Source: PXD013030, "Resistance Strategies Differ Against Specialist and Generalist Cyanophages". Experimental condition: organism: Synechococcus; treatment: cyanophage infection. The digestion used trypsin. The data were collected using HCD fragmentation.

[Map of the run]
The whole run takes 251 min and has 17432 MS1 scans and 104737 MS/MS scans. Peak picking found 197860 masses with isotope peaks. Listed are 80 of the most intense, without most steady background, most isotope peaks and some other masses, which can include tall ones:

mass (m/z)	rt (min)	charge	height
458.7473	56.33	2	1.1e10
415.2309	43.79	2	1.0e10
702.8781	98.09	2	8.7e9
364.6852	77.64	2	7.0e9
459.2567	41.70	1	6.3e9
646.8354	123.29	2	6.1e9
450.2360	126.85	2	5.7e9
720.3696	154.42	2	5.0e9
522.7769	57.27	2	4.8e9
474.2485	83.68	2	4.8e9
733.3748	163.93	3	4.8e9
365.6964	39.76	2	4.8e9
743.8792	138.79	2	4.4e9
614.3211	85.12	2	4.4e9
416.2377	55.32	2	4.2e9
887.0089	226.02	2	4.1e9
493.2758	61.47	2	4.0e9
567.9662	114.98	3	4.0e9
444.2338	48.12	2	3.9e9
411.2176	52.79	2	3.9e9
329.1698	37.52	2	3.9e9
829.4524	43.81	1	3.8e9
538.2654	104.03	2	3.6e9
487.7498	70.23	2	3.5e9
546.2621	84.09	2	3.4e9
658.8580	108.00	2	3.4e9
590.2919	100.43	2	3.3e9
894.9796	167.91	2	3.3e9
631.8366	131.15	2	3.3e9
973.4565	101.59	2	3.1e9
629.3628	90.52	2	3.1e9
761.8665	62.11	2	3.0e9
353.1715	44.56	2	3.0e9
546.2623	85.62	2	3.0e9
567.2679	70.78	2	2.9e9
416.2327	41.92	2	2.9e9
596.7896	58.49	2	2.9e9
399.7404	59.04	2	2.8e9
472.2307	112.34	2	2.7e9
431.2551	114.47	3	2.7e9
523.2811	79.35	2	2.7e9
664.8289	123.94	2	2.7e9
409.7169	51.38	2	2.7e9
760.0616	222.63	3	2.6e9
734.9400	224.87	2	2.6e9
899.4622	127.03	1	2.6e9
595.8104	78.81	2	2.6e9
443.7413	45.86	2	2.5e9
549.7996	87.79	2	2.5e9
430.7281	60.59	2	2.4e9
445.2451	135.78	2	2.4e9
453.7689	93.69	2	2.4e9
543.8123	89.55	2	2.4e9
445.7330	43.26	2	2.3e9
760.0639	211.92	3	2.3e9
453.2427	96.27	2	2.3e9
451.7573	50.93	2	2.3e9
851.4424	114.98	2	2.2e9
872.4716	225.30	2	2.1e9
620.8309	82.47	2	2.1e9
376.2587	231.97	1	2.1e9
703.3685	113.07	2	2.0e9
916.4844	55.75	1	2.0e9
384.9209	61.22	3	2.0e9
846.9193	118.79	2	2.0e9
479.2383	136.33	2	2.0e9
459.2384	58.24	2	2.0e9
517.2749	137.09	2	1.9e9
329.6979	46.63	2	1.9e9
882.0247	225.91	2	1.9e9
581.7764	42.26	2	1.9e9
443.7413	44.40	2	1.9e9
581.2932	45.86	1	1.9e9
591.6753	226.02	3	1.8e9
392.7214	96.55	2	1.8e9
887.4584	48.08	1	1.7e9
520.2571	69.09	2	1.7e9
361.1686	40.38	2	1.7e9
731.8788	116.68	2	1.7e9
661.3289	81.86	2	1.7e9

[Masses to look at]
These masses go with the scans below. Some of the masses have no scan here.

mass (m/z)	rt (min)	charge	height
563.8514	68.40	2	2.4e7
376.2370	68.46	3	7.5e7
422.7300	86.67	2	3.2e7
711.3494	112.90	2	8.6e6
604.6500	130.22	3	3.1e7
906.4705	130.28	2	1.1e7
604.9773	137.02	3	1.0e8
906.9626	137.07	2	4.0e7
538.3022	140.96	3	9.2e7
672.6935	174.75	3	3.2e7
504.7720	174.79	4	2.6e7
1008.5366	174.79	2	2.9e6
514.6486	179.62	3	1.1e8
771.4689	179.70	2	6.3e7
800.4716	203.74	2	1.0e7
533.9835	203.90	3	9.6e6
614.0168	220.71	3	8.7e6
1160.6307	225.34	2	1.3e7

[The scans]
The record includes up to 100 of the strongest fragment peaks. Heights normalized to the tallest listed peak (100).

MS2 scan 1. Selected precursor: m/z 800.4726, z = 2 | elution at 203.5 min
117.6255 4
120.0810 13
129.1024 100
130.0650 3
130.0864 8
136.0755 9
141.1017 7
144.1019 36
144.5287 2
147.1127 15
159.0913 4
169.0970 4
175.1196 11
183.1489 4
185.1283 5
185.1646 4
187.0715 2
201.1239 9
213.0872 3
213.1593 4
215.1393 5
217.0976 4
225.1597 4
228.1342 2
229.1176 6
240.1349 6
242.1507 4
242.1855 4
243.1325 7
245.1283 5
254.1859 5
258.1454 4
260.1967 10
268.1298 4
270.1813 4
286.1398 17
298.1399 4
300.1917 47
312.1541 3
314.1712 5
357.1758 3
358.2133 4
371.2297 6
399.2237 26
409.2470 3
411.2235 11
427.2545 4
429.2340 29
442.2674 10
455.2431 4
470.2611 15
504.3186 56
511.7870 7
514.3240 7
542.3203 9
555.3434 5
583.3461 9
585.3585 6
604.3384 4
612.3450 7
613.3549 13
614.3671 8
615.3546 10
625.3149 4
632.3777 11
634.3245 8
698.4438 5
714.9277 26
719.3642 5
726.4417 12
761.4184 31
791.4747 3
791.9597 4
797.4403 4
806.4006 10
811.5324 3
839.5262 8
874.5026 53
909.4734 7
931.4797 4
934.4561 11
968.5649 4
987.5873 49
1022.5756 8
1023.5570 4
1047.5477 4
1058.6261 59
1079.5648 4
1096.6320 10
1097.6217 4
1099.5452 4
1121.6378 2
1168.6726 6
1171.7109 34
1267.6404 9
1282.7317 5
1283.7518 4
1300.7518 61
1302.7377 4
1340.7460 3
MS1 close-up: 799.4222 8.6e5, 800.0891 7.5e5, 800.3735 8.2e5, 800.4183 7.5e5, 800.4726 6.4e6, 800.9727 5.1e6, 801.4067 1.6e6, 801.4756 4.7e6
Peptide candidates:
1) LK(+58.01)ELALLEQPFIK (60%)
2) something else (40%)
Peaks accounted for: 120.08 [immonium F], 129.10 [y1-H2O], 130.09 [y1-NH3], 147.11 [y1], 185.13 [LA internal], 215.14 [EL-CO internal], 242.19 [y2-H2O], 243.13 [EL internal], 245.13 [PF internal], 260.20 [y2], 300.19 [b2], 314.17 [ELA internal], 358.21 [PFI internal], 411.22 [b3-H2O], 427.25 [ELAL internal], 429.23 [b3], 504.32 [y4], 514.32 [a4], 542.32 [b4], 585.36 [a5], 613.35 [b5], 614.37 [b5 isotope], 615.35 [y5-NH3], 632.38 [y5], 698.44 [a6], 726.44 [b6], 761.42 [y6], 791.96 [prec-NH3++], 811.53 [a7], 839.53 [b7], 874.50 [y7], 968.56 [b8], 987.59 [y8], 1058.63 [y9], 1096.63 [b9], 1097.62 [b9 isotope], 1171.71 [y10], 1282.73 [y11-H2O], 1283.75 [y11-H2O isotope], 1300.75 [y11], 1340.75 [b11]

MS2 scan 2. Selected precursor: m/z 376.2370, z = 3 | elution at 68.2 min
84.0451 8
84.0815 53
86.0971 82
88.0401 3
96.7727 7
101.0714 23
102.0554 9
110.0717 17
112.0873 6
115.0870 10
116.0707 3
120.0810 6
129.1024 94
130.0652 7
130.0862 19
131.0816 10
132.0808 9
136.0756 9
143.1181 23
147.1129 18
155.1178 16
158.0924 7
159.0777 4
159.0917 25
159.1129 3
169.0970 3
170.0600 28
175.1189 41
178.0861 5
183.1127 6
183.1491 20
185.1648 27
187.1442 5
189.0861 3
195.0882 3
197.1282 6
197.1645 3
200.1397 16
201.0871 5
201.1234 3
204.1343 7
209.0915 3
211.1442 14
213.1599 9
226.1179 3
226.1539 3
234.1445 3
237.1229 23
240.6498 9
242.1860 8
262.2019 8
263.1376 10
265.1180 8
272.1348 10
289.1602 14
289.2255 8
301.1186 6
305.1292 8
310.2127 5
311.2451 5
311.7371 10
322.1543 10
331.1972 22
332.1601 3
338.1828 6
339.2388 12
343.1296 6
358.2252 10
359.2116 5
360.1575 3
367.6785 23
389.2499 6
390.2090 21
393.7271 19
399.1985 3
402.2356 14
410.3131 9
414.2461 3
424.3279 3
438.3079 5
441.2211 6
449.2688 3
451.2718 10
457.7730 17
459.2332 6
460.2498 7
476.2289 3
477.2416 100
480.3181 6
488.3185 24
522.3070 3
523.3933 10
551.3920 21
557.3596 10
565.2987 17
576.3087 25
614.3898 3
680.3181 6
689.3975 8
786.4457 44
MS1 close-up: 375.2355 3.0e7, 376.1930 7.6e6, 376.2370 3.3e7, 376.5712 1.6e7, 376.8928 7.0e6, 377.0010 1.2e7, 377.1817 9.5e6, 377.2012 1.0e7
Peptide candidates:
1) VLKPLVSTNR (99%)
Peaks accounted for: 84.08 [immonium K-NH3], 86.10 [immonium L/I], 112.09 [immonium R-NH3], 158.09 [y1-NH3], 175.12 [y1], 185.16 [a2], 211.14 [b4-NH3++], 213.16 [b2], 272.13 [y2-NH3], 289.16 [y2], 310.21 [PLV internal], 339.24 [LKP internal], 390.21 [y3], 393.73 [y7++], 410.31 [a4], 438.31 [b4], 457.77 [y8++], 459.23 [y4-H2O], 477.24 [y4], 523.39 [a5], 551.39 [b5], 576.31 [y5], 689.40 [y6], 786.45 [y7]

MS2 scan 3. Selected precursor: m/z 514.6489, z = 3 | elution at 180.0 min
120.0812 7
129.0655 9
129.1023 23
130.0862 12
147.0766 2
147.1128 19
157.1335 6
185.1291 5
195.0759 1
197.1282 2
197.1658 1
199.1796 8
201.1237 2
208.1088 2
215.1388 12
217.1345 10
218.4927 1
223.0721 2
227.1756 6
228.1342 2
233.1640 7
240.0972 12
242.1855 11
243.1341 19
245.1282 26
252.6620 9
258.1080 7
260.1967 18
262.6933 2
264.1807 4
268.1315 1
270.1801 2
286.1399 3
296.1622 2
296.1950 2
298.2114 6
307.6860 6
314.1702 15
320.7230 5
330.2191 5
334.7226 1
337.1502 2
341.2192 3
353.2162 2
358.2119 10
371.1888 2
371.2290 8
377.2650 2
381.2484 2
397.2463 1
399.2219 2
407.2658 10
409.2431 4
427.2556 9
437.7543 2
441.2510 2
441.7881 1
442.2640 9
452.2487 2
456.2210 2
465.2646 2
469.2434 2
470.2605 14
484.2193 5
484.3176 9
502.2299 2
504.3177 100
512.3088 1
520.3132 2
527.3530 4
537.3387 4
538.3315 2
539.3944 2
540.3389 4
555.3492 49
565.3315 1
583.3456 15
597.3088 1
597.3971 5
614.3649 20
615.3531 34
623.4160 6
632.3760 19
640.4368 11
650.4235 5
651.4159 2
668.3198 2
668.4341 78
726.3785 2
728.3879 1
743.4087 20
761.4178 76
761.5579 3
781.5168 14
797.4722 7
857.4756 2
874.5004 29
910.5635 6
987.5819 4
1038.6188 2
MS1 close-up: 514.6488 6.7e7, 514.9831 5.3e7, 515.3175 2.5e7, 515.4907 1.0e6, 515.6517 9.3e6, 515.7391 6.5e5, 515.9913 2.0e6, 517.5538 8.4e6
Peptide candidates:
1) LKELALLEQPFIK (99%)
Peaks accounted for: 120.08 [immonium F], 129.10 [y1-H2O], 130.09 [y1-NH3], 147.11 [y1], 157.13 [LA-CO internal], 185.13 [LA internal], 199.18 [LL-CO internal], 215.14 [EL-CO internal], 217.13 [PF-CO internal], 227.18 [LL internal], 240.10 [EQ-H2O internal], 242.19 [b2], 243.13 [EL internal], 245.13 [PF internal], 252.66 [y4++], 258.11 [EQ internal], 260.20 [y2], 296.16 [ELA-H2O internal], 298.21 [LAL internal], 314.17 [ELA internal], 334.72 [b6++], 353.22 [b3-H2O], 358.21 [PFI internal], 371.19 [LEQ internal], 371.23 [b3], 407.27 [y3], 427.26 [ELAL internal], 437.75 [y7++], 442.26 [KELA internal], 484.32 [b4], 502.23 [EQPF internal], 504.32 [y4], 527.35 [a5], 537.34 [b5-H2O], 555.35 [b5], 615.35 [y5-NH3], 632.38 [y5], 640.44 [a6], 650.42 [b6-H2O], 651.42 [b6-H2O isotope], 668.43 [b6], 743.41 [y6-H2O], 761.42 [y6], 781.52 [b7], 857.48 [y7-NH3], 874.50 [y7], 910.56 [b8], 987.58 [y8], 1038.62 [b9]

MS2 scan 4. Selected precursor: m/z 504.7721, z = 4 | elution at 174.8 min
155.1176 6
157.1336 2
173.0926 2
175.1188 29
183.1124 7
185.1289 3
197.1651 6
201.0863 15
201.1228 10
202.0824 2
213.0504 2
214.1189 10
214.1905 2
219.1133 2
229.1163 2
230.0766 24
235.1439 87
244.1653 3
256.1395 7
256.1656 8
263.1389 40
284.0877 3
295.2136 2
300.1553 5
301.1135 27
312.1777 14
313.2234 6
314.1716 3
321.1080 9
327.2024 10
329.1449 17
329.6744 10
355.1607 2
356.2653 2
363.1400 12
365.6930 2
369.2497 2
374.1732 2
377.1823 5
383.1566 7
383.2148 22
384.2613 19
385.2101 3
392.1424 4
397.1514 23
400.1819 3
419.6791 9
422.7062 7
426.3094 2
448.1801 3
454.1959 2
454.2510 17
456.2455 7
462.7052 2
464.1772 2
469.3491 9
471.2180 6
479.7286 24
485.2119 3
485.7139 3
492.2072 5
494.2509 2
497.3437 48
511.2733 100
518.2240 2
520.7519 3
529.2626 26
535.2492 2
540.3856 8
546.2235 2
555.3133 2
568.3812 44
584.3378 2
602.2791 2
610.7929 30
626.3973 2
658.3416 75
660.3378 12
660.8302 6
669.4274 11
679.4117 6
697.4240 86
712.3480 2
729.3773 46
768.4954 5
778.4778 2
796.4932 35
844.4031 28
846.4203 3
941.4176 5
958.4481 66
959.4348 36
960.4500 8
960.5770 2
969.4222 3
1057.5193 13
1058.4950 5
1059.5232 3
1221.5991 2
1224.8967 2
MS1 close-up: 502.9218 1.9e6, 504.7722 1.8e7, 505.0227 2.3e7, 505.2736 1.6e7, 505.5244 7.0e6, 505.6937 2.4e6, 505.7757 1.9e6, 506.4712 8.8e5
Peptide candidates:
1) KLAALAEVYVNDAFGAAHR (99%)
Peaks accounted for: 157.13 [LA-CO internal], 173.09 [AE-CO internal], 175.12 [y1], 185.13 [LA internal], 201.09 [AE internal], 201.12 [EV-CO internal], 202.08 [ND-CO internal], 214.12 [VN internal], 214.19 [a2], 219.11 [y4-NH3++], 229.12 [EV internal], 230.08 [ND internal], 235.14 [VY-CO internal], 256.14 [y5++], 256.17 [LAA internal], 263.14 [VY internal], 295.21 [b3-H2O], 300.16 [AEV internal], 301.11 [NDA internal], 312.18 [y2], 313.22 [b3], 314.17 [LAE internal], 327.20 [AALA internal], 329.14 [VND internal], 329.67 [y6++], 356.27 [a4], 369.25 [LAAL internal], 377.18 [YVN internal], 383.21 [y3], 384.26 [b4], 385.21 [ALAE internal], 400.18 [VNDA internal], 422.71 [y8++], 448.18 [NDAF internal], 454.25 [y4], 469.35 [a5], 471.22 [y9-NH3++], 479.73 [y9++], 492.21 [YVND internal], 494.25 [y5-NH3], 497.34 [b5], 511.27 [y5], 520.75 [y10-NH3++], 529.26 [y10++], 540.39 [a6], 568.38 [b6], 602.28 [y11-NH3++], 610.79 [y11++], 658.34 [y6], 669.43 [a7], 679.41 [b7-H2O], 697.42 [b7], 712.35 [y7-NH3], 729.38 [y7], 768.50 [a8], 778.48 [b8-H2O], 796.49 [b8], 844.40 [y8], 941.42 [y9-NH3], 958.45 [y9], 1057.52 [y10]

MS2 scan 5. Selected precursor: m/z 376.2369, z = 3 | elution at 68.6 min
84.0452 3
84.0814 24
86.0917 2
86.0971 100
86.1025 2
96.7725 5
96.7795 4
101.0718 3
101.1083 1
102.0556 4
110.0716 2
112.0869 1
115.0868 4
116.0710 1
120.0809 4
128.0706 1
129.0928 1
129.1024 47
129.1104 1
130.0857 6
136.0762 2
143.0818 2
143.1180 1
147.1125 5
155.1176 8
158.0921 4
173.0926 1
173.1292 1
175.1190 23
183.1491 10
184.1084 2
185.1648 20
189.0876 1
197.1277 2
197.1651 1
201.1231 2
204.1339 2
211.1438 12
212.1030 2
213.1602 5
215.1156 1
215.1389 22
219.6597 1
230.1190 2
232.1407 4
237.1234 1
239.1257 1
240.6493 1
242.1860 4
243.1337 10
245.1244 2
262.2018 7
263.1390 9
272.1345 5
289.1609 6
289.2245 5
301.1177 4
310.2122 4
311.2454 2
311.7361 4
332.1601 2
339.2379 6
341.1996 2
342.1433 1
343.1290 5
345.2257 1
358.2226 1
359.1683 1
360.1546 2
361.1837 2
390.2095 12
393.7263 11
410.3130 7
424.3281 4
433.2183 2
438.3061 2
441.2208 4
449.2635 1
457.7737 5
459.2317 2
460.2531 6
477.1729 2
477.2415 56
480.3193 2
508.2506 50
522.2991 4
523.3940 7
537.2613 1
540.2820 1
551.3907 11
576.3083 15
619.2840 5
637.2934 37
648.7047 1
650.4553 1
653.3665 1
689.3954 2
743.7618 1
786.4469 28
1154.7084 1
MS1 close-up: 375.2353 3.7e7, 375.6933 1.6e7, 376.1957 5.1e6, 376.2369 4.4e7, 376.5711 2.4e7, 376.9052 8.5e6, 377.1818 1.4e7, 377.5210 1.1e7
Same precursor as scan 2 and at about the same time. Shared peaks include scan 2's y2, y3, y4, y5, y6, y7, y7++ and y8++.
Peptide candidates:
1) VLKPLVSTNR (99%)
Peaks accounted for: 84.08 [immonium K-NH3], 86.10 [immonium L/I], 101.11 [immonium K], 112.09 [immonium R-NH3], 129.11 [immonium R], 158.09 [y1-NH3], 175.12 [y1], 185.16 [a2], 189.09 [ST internal], 211.14 [b4-NH3++], 213.16 [b2], 219.66 [b4++], 230.12 [y4-H2O++], 239.13 [y4++], 242.19 [LK internal], 272.13 [y2-NH3], 289.16 [y2], 310.21 [PLV internal], 339.24 [LKP internal], 390.21 [y3], 393.73 [y7++], 410.31 [a4], 438.31 [b4], 449.26 [y8-NH3++], 457.77 [y8++], 459.23 [y4-H2O], 477.24 [y4], 523.39 [a5], 551.39 [b5], 576.31 [y5], 650.46 [b6], 689.40 [y6], 786.45 [y7]

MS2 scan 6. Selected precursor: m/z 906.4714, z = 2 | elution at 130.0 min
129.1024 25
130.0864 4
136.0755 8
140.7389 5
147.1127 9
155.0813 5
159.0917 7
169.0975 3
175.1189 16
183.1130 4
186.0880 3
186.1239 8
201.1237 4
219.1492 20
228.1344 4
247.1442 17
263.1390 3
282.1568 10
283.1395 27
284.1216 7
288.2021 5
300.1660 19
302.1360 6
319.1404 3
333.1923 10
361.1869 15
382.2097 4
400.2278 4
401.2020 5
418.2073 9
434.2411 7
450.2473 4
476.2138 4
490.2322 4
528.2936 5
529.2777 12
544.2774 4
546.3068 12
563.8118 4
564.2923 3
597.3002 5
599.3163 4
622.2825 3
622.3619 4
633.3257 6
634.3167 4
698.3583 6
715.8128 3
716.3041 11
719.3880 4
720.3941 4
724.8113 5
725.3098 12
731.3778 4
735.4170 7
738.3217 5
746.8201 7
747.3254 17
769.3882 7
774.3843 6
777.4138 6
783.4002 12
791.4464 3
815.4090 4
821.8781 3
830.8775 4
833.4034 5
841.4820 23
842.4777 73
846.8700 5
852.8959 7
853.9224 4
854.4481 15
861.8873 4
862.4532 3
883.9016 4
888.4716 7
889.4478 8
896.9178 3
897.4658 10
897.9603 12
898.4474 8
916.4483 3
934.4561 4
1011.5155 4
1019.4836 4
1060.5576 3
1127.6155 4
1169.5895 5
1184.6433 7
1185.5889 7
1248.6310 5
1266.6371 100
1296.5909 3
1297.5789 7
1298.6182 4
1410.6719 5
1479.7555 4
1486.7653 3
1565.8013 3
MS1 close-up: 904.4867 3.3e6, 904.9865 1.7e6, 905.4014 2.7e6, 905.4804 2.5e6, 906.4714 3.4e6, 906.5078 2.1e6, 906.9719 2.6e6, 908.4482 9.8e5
Peptide candidates:
1) FVNGKPSALEATYTWK (99%)
Peaks accounted for: 129.10 [y1-H2O], 130.09 [y1-NH3], 136.08 [immonium Y], 147.11 [y1], 159.09 [immonium W], 219.15 [a2], 247.14 [b2], 284.12 [EAT-H2O internal], 300.17 [NGK internal], 302.14 [EAT internal], 333.19 [y2], 361.19 [b3], 401.20 [SALE internal], 418.21 [b4], 434.24 [y3], 528.29 [b5-H2O], 529.28 [b5-NH3], 546.31 [b5], 597.30 [y4], 599.32 [b12-H2O++], 698.36 [y5], 731.38 [b14-H2O++], 769.39 [y6], 774.38 [y14-H2O++], 783.40 [y14++], 833.40 [b15++], 897.47 [prec-H2O++], 897.96 [prec-NH3++], 898.45 [y7], 1011.52 [y8], 1169.59 [y10], 1248.63 [y11-H2O], 1266.64 [y11], 1479.76 [b14], 1565.80 [y14]

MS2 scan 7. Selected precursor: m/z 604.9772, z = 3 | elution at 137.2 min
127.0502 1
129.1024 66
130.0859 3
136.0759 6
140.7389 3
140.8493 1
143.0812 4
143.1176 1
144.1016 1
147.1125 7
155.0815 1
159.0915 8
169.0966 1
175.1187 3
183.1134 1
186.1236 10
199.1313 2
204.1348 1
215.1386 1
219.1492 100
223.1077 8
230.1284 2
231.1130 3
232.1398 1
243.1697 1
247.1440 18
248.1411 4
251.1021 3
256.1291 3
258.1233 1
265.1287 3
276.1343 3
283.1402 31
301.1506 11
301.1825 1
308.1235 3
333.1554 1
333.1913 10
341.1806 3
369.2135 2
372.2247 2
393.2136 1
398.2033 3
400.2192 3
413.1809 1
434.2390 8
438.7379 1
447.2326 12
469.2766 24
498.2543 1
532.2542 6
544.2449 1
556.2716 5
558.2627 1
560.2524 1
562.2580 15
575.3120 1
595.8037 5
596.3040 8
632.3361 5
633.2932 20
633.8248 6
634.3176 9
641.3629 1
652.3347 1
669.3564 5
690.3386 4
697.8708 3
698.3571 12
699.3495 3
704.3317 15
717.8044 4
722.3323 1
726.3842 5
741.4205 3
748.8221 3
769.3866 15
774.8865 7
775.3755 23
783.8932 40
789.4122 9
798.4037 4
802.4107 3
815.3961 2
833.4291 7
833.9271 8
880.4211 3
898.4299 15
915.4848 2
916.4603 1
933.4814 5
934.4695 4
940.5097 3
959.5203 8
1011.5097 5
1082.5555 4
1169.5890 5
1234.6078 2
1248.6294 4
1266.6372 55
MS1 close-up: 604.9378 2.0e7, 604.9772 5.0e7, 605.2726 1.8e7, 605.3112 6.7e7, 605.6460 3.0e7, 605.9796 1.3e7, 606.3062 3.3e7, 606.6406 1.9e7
Relative to scan 6, this peptide measures about 0.98 Da heavier. Recurring here: that scan's y2, y3, y5, y6, y7, y8, y10 and y11. Shifted by that mass, divided by the ion's charge: scan 6's y14++ to 783.89.
Peptide candidates:
1) FVN(+0.98)GKPSALEATYTWK (99%)
Peaks accounted for: 129.10 [y1-H2O], 130.09 [y1-NH3], 136.08 [immonium Y], 147.11 [y1], 159.09 [immonium W], 186.12 [GK internal], 219.15 [a2], 247.14 [b2], 256.13 [PSA internal], 301.15 [N(+0.98)GK internal], 333.19 [y2], 369.21 [PSAL internal], 398.20 [N(+0.98)GKP internal], 400.22 [VN(+0.98)GK internal], 434.24 [y3], 498.25 [PSALE internal], 633.82 [y11++], 690.34 [b13++], 697.87 [y12++], 698.36 [y5], 699.35 [y5 isotope], 726.38 [y13++], 769.39 [y6], 774.89 [y14-H2O++], 775.38 [y14-NH3++], 783.89 [y14++], 802.41 [b8], 833.43 [y15++], 833.93 [y15++ isotope], 880.42 [y7-H2O], 898.43 [y7], 915.48 [b9], 1011.51 [y8], 1082.56 [y9], 1169.59 [y10], 1248.63 [y11-H2O], 1266.64 [y11]

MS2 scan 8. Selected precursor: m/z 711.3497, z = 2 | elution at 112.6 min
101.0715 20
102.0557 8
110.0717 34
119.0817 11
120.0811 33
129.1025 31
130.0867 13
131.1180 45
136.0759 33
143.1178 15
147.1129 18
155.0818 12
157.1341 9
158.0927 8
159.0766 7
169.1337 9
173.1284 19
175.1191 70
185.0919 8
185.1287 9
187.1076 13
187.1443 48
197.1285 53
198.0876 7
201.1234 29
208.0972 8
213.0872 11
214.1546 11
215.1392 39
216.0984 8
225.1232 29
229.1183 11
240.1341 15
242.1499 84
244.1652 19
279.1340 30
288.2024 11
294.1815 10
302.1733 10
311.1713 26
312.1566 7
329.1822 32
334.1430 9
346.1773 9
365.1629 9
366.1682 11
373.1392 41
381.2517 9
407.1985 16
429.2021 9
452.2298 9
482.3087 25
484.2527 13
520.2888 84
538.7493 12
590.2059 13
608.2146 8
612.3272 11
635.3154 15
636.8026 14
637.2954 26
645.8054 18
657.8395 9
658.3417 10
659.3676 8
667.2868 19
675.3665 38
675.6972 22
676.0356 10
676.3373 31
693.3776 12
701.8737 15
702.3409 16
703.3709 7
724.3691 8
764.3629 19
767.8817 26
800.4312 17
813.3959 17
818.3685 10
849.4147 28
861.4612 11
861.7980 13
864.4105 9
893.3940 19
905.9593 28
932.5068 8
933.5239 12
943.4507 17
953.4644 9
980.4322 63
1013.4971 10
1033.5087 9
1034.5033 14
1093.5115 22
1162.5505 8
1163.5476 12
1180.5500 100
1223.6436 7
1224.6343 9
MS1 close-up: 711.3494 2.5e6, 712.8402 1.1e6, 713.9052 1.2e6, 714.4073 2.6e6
Peptide candidates:
1) LQSLSEEDPTFR (99%)
Peaks accounted for: 101.07 [immonium Q], 102.06 [immonium E], 120.08 [immonium F], 158.09 [y1-NH3], 175.12 [y1], 214.15 [a2], 225.12 [b2-NH3], 242.15 [b2], 311.17 [b3-H2O], 312.16 [b3-NH3], 329.18 [b3], 346.18 [PTF internal], 520.29 [y4], 538.75 [y9-NH3++], 635.32 [y5], 645.81 [y11-H2O++], 658.34 [b6], 702.34 [prec-H2O++], 764.36 [y6], 893.39 [y7], 980.43 [y8], 1093.51 [y9], 1180.55 [y10]

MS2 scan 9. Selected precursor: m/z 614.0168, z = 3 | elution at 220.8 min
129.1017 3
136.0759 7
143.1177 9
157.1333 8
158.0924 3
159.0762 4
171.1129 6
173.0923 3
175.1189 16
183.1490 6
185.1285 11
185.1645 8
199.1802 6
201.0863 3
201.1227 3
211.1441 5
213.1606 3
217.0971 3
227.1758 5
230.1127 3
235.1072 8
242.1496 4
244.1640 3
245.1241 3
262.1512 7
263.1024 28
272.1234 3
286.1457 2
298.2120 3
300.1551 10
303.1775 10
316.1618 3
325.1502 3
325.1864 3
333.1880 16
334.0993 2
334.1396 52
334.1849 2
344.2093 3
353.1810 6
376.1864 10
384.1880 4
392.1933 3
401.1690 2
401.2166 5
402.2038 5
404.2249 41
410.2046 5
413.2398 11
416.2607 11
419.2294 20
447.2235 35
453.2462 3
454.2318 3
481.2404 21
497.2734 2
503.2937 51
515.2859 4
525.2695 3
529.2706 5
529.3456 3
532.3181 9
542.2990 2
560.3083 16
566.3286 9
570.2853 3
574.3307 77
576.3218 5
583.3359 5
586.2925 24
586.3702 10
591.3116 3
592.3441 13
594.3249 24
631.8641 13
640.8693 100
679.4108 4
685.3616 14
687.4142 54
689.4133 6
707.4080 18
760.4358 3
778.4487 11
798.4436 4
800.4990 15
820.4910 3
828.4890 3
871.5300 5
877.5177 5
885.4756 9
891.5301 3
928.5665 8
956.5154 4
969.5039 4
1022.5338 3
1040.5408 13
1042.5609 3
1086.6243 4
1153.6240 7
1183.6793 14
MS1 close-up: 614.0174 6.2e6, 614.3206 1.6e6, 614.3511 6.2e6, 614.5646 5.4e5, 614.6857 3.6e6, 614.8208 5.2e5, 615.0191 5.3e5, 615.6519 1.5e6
Peptide candidates:
1) FDAILPPGTGAILAVAASR (99%)
Peaks accounted for: 143.12 [AV-CO internal], 157.13 [AI-CO internal], 158.09 [y1-NH3], 159.08 [GT internal], 171.11 [AV internal], 175.12 [y1], 183.15 [LP-CO internal], 185.13 [AI internal], 199.18 [IL-CO internal], 211.14 [LP internal], 227.18 [IL internal], 230.11 [TGA internal], 235.11 [a2], 242.15 [GAI internal], 245.12 [y2-NH3], 262.15 [y2], 263.10 [b2], 298.21 [AIL internal], 300.16 [DAI internal], 316.16 [y3-NH3], 333.19 [y3], 334.14 [b3], 344.21 [y7++], 353.18 [PPGT internal], 384.19 [PGTGA internal], 404.22 [y4], 410.20 [PPGTG internal], 413.24 [DAIL internal], 419.23 [a4], 447.22 [b4], 481.24 [PPGTGA internal], 497.27 [PGTGAI internal], 503.29 [y5], 532.32 [a5], 542.30 [b5-H2O], 560.31 [b5], 574.33 [y6], 583.34 [y13-H2O++], 592.34 [y13++], 631.86 [y14-H2O++], 640.87 [y14++], 687.41 [y7], 800.50 [y8], 871.53 [y9], 969.50 [b10], 1022.53 [b11-H2O], 1040.54 [b11], 1086.62 [y12], 1153.62 [b12], 1183.68 [y13]

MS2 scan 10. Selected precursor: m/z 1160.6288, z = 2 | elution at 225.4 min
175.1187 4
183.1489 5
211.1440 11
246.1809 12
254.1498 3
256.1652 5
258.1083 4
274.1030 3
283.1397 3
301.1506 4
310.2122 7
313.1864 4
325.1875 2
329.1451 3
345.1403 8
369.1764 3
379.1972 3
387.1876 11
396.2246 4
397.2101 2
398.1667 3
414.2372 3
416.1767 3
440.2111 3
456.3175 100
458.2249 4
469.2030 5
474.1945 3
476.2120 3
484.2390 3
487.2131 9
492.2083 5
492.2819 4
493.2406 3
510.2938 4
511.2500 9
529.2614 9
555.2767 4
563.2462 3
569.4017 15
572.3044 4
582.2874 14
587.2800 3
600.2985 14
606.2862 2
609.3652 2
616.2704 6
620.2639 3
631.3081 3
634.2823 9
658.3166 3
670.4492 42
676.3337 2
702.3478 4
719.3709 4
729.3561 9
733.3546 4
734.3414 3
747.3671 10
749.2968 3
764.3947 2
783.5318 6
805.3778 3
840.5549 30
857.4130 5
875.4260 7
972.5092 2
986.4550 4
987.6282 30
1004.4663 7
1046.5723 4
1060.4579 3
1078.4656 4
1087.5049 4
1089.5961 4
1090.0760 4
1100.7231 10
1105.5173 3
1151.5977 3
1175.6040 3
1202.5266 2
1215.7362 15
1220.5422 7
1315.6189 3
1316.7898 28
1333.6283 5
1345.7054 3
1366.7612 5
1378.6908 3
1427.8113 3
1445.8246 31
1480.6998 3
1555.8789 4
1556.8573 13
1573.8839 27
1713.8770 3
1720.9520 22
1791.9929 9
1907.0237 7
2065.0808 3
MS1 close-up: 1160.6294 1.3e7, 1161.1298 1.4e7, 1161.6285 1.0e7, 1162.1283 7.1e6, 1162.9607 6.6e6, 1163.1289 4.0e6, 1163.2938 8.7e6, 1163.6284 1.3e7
Peptide candidates:
1) AAIGTDAFQETDIFGITLPIVK (99%)
Peaks accounted for: 183.15 [LP-CO internal], 211.14 [LP internal], 246.18 [y2], 256.17 [b3], 258.11 [QE internal], 274.10 [GTD internal], 310.21 [PIV internal], 313.19 [b4], 345.14 [GTDA internal], 387.19 [IGTD internal], 396.22 [b5-H2O], 414.24 [b5], 456.32 [y4], 476.21 [AFQE internal], 511.25 [b6-H2O], 529.26 [b6], 569.40 [y5], 572.30 [a7], 582.29 [b7-H2O], 600.30 [b7], 670.45 [y6], 719.37 [a8], 729.36 [b8-H2O], 747.37 [b8], 783.53 [y7], 840.55 [y8], 857.41 [b9-H2O], 875.43 [b9], 986.46 [b10-H2O], 987.63 [y9], 1004.47 [b10], 1087.50 [b11-H2O], 1089.60 [y20++], 1105.52 [b11], 1202.53 [b12-H2O], 1215.74 [y11], 1220.54 [b12], 1315.62 [b13-H2O], 1316.79 [y12], 1333.63 [b13], 1427.81 [y13-H2O], 1445.82 [y13], 1480.70 [b14], 1555.88 [y14-H2O], 1556.86 [y14-NH3], 1573.88 [y14], 1720.95 [y15], 1791.99 [y16], 1907.02 [y17], 2065.08 [y19]

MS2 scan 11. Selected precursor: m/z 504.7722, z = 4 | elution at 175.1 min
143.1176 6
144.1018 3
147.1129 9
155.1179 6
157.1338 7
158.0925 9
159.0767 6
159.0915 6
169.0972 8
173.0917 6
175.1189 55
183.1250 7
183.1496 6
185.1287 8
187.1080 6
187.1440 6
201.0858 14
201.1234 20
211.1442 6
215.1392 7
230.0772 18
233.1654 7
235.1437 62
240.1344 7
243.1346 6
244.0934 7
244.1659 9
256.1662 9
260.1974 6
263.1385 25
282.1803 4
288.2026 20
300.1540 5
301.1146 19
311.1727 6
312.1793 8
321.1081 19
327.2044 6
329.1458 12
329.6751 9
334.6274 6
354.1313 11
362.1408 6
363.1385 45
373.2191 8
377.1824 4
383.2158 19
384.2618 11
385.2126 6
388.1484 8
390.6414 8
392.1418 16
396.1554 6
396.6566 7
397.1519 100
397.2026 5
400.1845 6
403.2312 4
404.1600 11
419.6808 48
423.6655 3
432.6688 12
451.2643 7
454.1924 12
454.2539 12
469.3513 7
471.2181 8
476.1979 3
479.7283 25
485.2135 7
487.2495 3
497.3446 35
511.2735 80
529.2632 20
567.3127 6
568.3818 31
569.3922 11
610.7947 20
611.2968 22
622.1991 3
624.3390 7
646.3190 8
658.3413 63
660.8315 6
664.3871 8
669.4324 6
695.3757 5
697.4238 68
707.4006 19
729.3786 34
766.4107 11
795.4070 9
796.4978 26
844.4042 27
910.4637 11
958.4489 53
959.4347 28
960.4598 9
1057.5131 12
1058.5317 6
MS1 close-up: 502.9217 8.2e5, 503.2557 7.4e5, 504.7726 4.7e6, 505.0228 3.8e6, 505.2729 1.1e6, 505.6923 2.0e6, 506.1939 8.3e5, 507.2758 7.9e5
Same precursor as scan 4 and at about the same time. The peaks in common include scan 4's y6++, y7, y8, y9, y9++, y10, y10++ and y11++.
Peptide candidates:
1) KLAALAEVYVNDAFGAAHR (99%)
Peaks accounted for: 157.13 [LA-CO internal], 158.09 [y1-NH3], 173.09 [AE-CO internal], 175.12 [y1], 185.13 [LA internal], 201.09 [AE internal], 230.08 [ND internal], 235.14 [VY-CO internal], 256.17 [LAA internal], 263.14 [VY internal], 300.15 [AEV internal], 301.11 [NDA internal], 312.18 [y2], 327.20 [AALA internal], 329.15 [VND internal], 329.68 [y6++], 377.18 [YVN internal], 383.22 [y3], 384.26 [b4], 385.21 [ALAE internal], 400.18 [VNDA internal], 454.25 [y4], 469.35 [a5], 471.22 [y9-NH3++], 479.73 [y9++], 497.34 [b5], 511.27 [y5], 529.26 [y10++], 568.38 [b6], 569.39 [b6 isotope], 610.79 [y11++], 611.30 [y11++ isotope], 658.34 [y6], 669.43 [a7], 697.42 [b7], 729.38 [y7], 796.50 [b8], 844.40 [y8], 958.45 [y9], 1057.51 [y10], 1058.53 [y10 isotope]

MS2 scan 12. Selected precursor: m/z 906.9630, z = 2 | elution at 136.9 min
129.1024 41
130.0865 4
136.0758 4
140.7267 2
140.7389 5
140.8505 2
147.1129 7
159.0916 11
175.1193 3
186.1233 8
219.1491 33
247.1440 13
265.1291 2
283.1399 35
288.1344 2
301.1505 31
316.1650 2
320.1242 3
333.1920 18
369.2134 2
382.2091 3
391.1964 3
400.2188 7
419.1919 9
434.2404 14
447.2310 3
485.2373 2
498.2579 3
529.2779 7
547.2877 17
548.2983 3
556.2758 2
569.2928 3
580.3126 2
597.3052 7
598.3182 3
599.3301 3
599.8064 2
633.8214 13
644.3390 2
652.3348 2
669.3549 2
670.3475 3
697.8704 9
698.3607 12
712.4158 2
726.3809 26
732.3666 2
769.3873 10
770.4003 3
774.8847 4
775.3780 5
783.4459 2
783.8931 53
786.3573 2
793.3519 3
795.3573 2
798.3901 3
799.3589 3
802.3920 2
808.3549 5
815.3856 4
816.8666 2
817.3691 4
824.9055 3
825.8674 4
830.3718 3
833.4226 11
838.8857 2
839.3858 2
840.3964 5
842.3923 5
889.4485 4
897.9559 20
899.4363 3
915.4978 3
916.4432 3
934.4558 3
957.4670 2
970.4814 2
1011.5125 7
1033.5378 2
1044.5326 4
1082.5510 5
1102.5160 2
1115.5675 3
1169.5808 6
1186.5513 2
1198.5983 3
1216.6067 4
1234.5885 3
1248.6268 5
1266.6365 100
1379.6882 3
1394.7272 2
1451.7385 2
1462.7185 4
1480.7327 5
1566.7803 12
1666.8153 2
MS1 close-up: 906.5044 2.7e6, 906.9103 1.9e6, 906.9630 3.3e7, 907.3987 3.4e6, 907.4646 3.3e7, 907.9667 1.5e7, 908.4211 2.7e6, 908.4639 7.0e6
The same neutral mass as scan 7, in a different charge state and at about the same time. Shared peaks include that scan's y9, y10, y11, y11++, y12++, y13++, y14++ and y15++.
Peptide candidates:
1) FVN(+0.98)GKPSALEATYTWK (99%)
Peaks accounted for: 129.10 [y1-H2O], 130.09 [y1-NH3], 136.08 [immonium Y], 147.11 [y1], 159.09 [immonium W], 186.12 [GK internal], 219.15 [a2], 247.14 [b2], 288.13 [TW internal], 301.15 [N(+0.98)GK internal], 316.17 [y2-NH3], 333.19 [y2], 369.21 [PSAL internal], 391.20 [a4], 400.22 [VN(+0.98)GK internal], 419.19 [b4], 434.24 [y3], 498.26 [PSALE internal], 529.28 [b5-H2O], 547.29 [b5], 548.30 [b5 isotope], 569.29 [PSALEA internal], 597.31 [y4], 598.32 [y4 isotope], 599.81 [b12-H2O++], 633.82 [y11++], 644.34 [b6], 697.87 [y12++], 698.36 [y12++ isotope], 726.38 [y13++], 769.39 [y6], 770.40 [y6 isotope], 774.88 [y14-H2O++], 775.38 [y14-NH3++], 783.89 [y14++], 824.91 [b15-H2O++], 833.42 [y15++], 897.96 [prec-H2O++], 915.50 [b9], 1011.51 [y8], 1044.53 [b10], 1082.55 [y9], 1115.57 [b11], 1169.58 [y10], 1198.60 [b12-H2O], 1216.61 [b12], 1248.63 [y11-H2O], 1266.64 [y11], 1379.69 [b13], 1394.73 [y12], 1451.74 [y13], 1462.72 [b14-H2O], 1480.73 [b14], 1566.78 [y14], 1666.82 [b15]

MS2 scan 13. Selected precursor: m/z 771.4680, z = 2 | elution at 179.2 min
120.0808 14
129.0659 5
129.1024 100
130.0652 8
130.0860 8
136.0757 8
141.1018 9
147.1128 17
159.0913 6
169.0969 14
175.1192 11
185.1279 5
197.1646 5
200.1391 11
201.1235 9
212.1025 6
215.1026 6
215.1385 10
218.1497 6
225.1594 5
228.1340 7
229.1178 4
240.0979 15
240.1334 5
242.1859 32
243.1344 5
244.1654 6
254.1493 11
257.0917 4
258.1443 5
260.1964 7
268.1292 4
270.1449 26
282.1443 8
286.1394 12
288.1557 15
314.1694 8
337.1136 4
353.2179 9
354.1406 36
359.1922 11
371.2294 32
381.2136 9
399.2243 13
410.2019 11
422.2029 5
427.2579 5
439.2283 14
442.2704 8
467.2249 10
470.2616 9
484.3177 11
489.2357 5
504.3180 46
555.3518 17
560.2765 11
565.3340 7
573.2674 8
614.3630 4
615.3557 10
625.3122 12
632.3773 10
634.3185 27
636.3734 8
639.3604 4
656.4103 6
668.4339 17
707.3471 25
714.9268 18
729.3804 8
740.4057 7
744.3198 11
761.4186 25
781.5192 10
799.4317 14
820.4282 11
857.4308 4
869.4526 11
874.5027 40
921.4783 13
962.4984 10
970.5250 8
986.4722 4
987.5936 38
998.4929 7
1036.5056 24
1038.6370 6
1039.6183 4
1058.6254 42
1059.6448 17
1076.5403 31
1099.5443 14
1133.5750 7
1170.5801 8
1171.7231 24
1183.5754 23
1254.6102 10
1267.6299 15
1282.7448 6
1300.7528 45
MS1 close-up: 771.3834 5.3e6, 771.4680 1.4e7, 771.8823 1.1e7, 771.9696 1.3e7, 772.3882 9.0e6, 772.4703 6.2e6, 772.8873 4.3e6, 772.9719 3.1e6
The same neutral mass as scan 3, at another charge. Shared peaks include scan 3's b7, y1, y2, y4, y5, y6, y7 and y8.
Peptide candidates:
1) LKELALLEQPFIK (99%)
Peaks accounted for: 120.08 [immonium F], 129.10 [y1-H2O], 130.09 [y1-NH3], 147.11 [y1], 225.16 [b2-NH3], 242.19 [b2], 260.20 [y2], 314.17 [ELA internal], 353.22 [b3-H2O], 371.23 [b3], 381.21 [y6++], 427.26 [ELAL internal], 442.27 [KELA internal], 484.32 [b4], 504.32 [y4], 555.35 [b5], 615.36 [y5-NH3], 632.38 [y5], 668.43 [b6], 714.93 [y12++], 761.42 [y6], 781.52 [b7], 874.50 [y7], 987.59 [y8], 1058.63 [y9], 1059.64 [y9 isotope], 1282.74 [b11], 1300.75 [y11]

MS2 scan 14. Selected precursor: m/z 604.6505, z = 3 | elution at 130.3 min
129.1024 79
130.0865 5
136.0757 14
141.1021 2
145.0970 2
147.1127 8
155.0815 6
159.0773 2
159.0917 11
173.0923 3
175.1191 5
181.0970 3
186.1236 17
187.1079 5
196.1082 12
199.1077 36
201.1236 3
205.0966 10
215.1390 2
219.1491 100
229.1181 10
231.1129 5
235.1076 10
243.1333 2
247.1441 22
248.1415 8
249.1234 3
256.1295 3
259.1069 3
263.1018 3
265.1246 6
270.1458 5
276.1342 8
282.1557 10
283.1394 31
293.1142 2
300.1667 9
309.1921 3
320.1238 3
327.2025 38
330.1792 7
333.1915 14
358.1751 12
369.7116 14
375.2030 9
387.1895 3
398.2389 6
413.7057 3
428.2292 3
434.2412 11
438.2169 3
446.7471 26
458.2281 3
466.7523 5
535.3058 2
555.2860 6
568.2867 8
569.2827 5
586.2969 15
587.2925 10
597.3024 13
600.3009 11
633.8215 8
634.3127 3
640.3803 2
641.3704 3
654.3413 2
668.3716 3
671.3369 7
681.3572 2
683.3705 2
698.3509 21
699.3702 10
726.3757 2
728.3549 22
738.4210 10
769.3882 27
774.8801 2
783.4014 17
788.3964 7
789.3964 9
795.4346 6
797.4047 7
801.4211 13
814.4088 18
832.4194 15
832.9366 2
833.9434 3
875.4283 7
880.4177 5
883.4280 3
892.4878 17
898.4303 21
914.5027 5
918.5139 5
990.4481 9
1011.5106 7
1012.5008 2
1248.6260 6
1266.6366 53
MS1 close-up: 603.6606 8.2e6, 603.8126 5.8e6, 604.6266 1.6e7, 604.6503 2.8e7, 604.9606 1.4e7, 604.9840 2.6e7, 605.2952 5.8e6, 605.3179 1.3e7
The same neutral mass as scan 6, at another charge and at about the same time. Recurring here: scan 6's y3, y4, y5, y6, y7, y8, y11 and y14++.
Peptide candidates:
1) FVNGKPSALEATYTWK (99%)
Peaks accounted for: 129.10 [y1-H2O], 130.09 [y1-NH3], 136.08 [immonium Y], 147.11 [y1], 159.09 [immonium W], 219.15 [a2], 247.14 [b2], 256.13 [PSA internal], 300.17 [NGK internal], 333.19 [y2], 434.24 [y3], 597.30 [y4], 633.82 [y11++], 634.31 [y11++ isotope], 698.35 [y5], 726.38 [y13++], 769.39 [y6], 783.40 [y14++], 801.42 [b8], 832.94 [y15++], 880.42 [y7-H2O], 898.43 [y7], 914.50 [b9], 1011.51 [y8], 1012.50 [y8 isotope], 1248.63 [y11-H2O], 1266.64 [y11]

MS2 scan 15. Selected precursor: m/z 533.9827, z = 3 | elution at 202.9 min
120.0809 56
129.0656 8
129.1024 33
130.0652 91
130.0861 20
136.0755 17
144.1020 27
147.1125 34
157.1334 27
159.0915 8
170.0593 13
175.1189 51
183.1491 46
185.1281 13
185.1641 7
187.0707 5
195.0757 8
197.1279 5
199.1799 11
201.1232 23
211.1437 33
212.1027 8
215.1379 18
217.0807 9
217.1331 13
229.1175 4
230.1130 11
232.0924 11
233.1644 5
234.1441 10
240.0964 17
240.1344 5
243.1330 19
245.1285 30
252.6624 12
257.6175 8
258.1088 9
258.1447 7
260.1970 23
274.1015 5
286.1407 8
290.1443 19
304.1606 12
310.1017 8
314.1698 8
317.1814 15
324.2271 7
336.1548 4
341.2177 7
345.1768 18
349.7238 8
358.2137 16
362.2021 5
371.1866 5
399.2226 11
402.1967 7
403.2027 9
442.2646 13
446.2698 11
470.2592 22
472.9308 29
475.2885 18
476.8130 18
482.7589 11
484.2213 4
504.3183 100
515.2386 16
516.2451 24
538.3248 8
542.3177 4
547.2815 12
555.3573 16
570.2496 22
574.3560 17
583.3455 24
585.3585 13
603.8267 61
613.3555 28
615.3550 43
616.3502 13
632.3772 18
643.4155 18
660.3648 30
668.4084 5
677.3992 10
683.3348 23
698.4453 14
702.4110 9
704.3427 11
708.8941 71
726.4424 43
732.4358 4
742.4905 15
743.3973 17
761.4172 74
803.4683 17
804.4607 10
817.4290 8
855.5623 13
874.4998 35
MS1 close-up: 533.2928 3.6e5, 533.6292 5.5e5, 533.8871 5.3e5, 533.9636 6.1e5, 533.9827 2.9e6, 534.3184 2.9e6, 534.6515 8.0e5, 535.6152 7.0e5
Against scan 3, this peptide measures about 58.00 Da heavier. The peaks in common include that scan's y1, y2, y4, y4++, y5, y6 and y7. Moved by the same mass: that scan's b4 to 542.32, b5 to 613.36, b6 to 726.44.
Peptide candidates:
1) LK(+58.01)ELALLEQPFIK (70%)
2) something else (30%)
Peaks accounted for: 120.08 [immonium F], 129.10 [y1-H2O], 130.09 [y1-NH3], 147.11 [y1], 252.66 [y4++], 260.20 [y2], 314.17 [ELA internal], 358.21 [PFI internal], 371.19 [LEQ internal], 504.32 [y4], 542.32 [b4], 585.36 [a5], 613.36 [b5], 615.36 [y5-NH3], 616.35 [y5-NH3 isotope], 632.38 [y5], 698.45 [a6], 726.44 [b6], 761.42 [y6], 874.50 [y7]

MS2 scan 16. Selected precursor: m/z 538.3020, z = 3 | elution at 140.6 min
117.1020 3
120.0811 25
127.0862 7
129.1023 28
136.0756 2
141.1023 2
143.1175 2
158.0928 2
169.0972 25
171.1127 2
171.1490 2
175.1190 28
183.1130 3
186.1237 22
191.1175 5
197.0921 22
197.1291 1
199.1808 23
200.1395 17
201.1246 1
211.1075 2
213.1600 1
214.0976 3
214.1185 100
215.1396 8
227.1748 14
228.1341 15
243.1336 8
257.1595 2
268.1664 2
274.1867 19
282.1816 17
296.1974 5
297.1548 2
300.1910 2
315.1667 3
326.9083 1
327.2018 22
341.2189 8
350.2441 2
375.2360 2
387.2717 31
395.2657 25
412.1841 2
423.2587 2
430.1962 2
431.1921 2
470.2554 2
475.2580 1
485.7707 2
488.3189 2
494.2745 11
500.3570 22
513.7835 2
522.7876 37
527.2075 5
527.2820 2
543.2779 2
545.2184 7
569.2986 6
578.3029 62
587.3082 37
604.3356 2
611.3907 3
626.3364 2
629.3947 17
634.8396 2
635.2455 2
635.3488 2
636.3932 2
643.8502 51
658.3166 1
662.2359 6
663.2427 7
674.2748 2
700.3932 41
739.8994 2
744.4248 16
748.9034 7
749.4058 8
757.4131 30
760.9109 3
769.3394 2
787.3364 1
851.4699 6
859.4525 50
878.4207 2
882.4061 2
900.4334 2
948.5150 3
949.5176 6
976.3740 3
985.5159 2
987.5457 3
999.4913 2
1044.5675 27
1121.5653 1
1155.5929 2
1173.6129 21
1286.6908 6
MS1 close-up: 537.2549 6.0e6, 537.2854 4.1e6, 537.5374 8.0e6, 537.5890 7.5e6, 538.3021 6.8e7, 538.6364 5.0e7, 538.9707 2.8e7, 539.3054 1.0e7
Peptide candidates:
1) VNLIEGKAD(+14.02)ELLER (35%)
2) VNLIEGKADE(+14.02)LLER (25%)
3) VNLIEGKADELLE(+14.02)R (25%)
4) something else (15%)
Fragments explained for the leading candidate: 158.09 [y1-NH3], 175.12 [y1], 186.12 [a2], 197.09 [b2-NH3], 199.18 [LI-CO internal], 200.14 [KA internal], 214.12 [b2], 215.14 [IE-CO internal], 227.17 [LI internal], 228.13 [NL internal], 243.13 [IE internal], 257.16 [GKA internal], 297.15 [EGK-H2O internal], 315.17 [EGK internal], 327.20 [b3], 341.22 [NLI internal], 423.26 [b4-NH3], 470.26 [NLIE internal], 494.27 [y8++], 513.78 [y9-H2O++], 522.79 [y9++], 578.30 [y10-H2O++], 587.31 [y10++], 634.84 [y11-H2O++], 635.35 [y11-H2O++ isotope], 643.85 [y11++], 700.39 [y12++], 748.90 [y13-NH3++], 749.41 [y13-NH3++ isotope], 757.41 [y13++], 859.45 [y7], 987.55 [y8], 1044.57 [y9], 1155.59 [y10-H2O], 1173.61 [y10], 1286.69 [y11]

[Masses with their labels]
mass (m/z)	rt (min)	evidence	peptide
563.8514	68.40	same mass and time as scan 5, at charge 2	VLKPLVSTNR
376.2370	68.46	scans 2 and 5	VLKPLVSTNR
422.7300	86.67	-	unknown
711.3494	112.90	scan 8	LQSLSEEDPTFR
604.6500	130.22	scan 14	FVNGKPSALEATYTWK
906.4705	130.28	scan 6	FVNGKPSALEATYTWK
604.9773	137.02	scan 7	FVN(+0.98)GKPSALEATYTWK
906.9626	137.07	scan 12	FVN(+0.98)GKPSALEATYTWK
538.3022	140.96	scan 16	VNLIEGKAD(+14.02)ELLER (site uncertain)
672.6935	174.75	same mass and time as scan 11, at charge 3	KLAALAEVYVNDAFGAAHR
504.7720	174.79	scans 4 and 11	KLAALAEVYVNDAFGAAHR
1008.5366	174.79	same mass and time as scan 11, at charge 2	KLAALAEVYVNDAFGAAHR
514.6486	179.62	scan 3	LKELALLEQPFIK
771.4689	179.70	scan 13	LKELALLEQPFIK
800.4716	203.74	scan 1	LK(+58.01)ELALLEQPFIK (uncertain)
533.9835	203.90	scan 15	LK(+58.01)ELALLEQPFIK (uncertain)
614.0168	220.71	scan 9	FDAILPPGTGAILAVAASR
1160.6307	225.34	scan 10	AAIGTDAFQETDIFGITLPIVK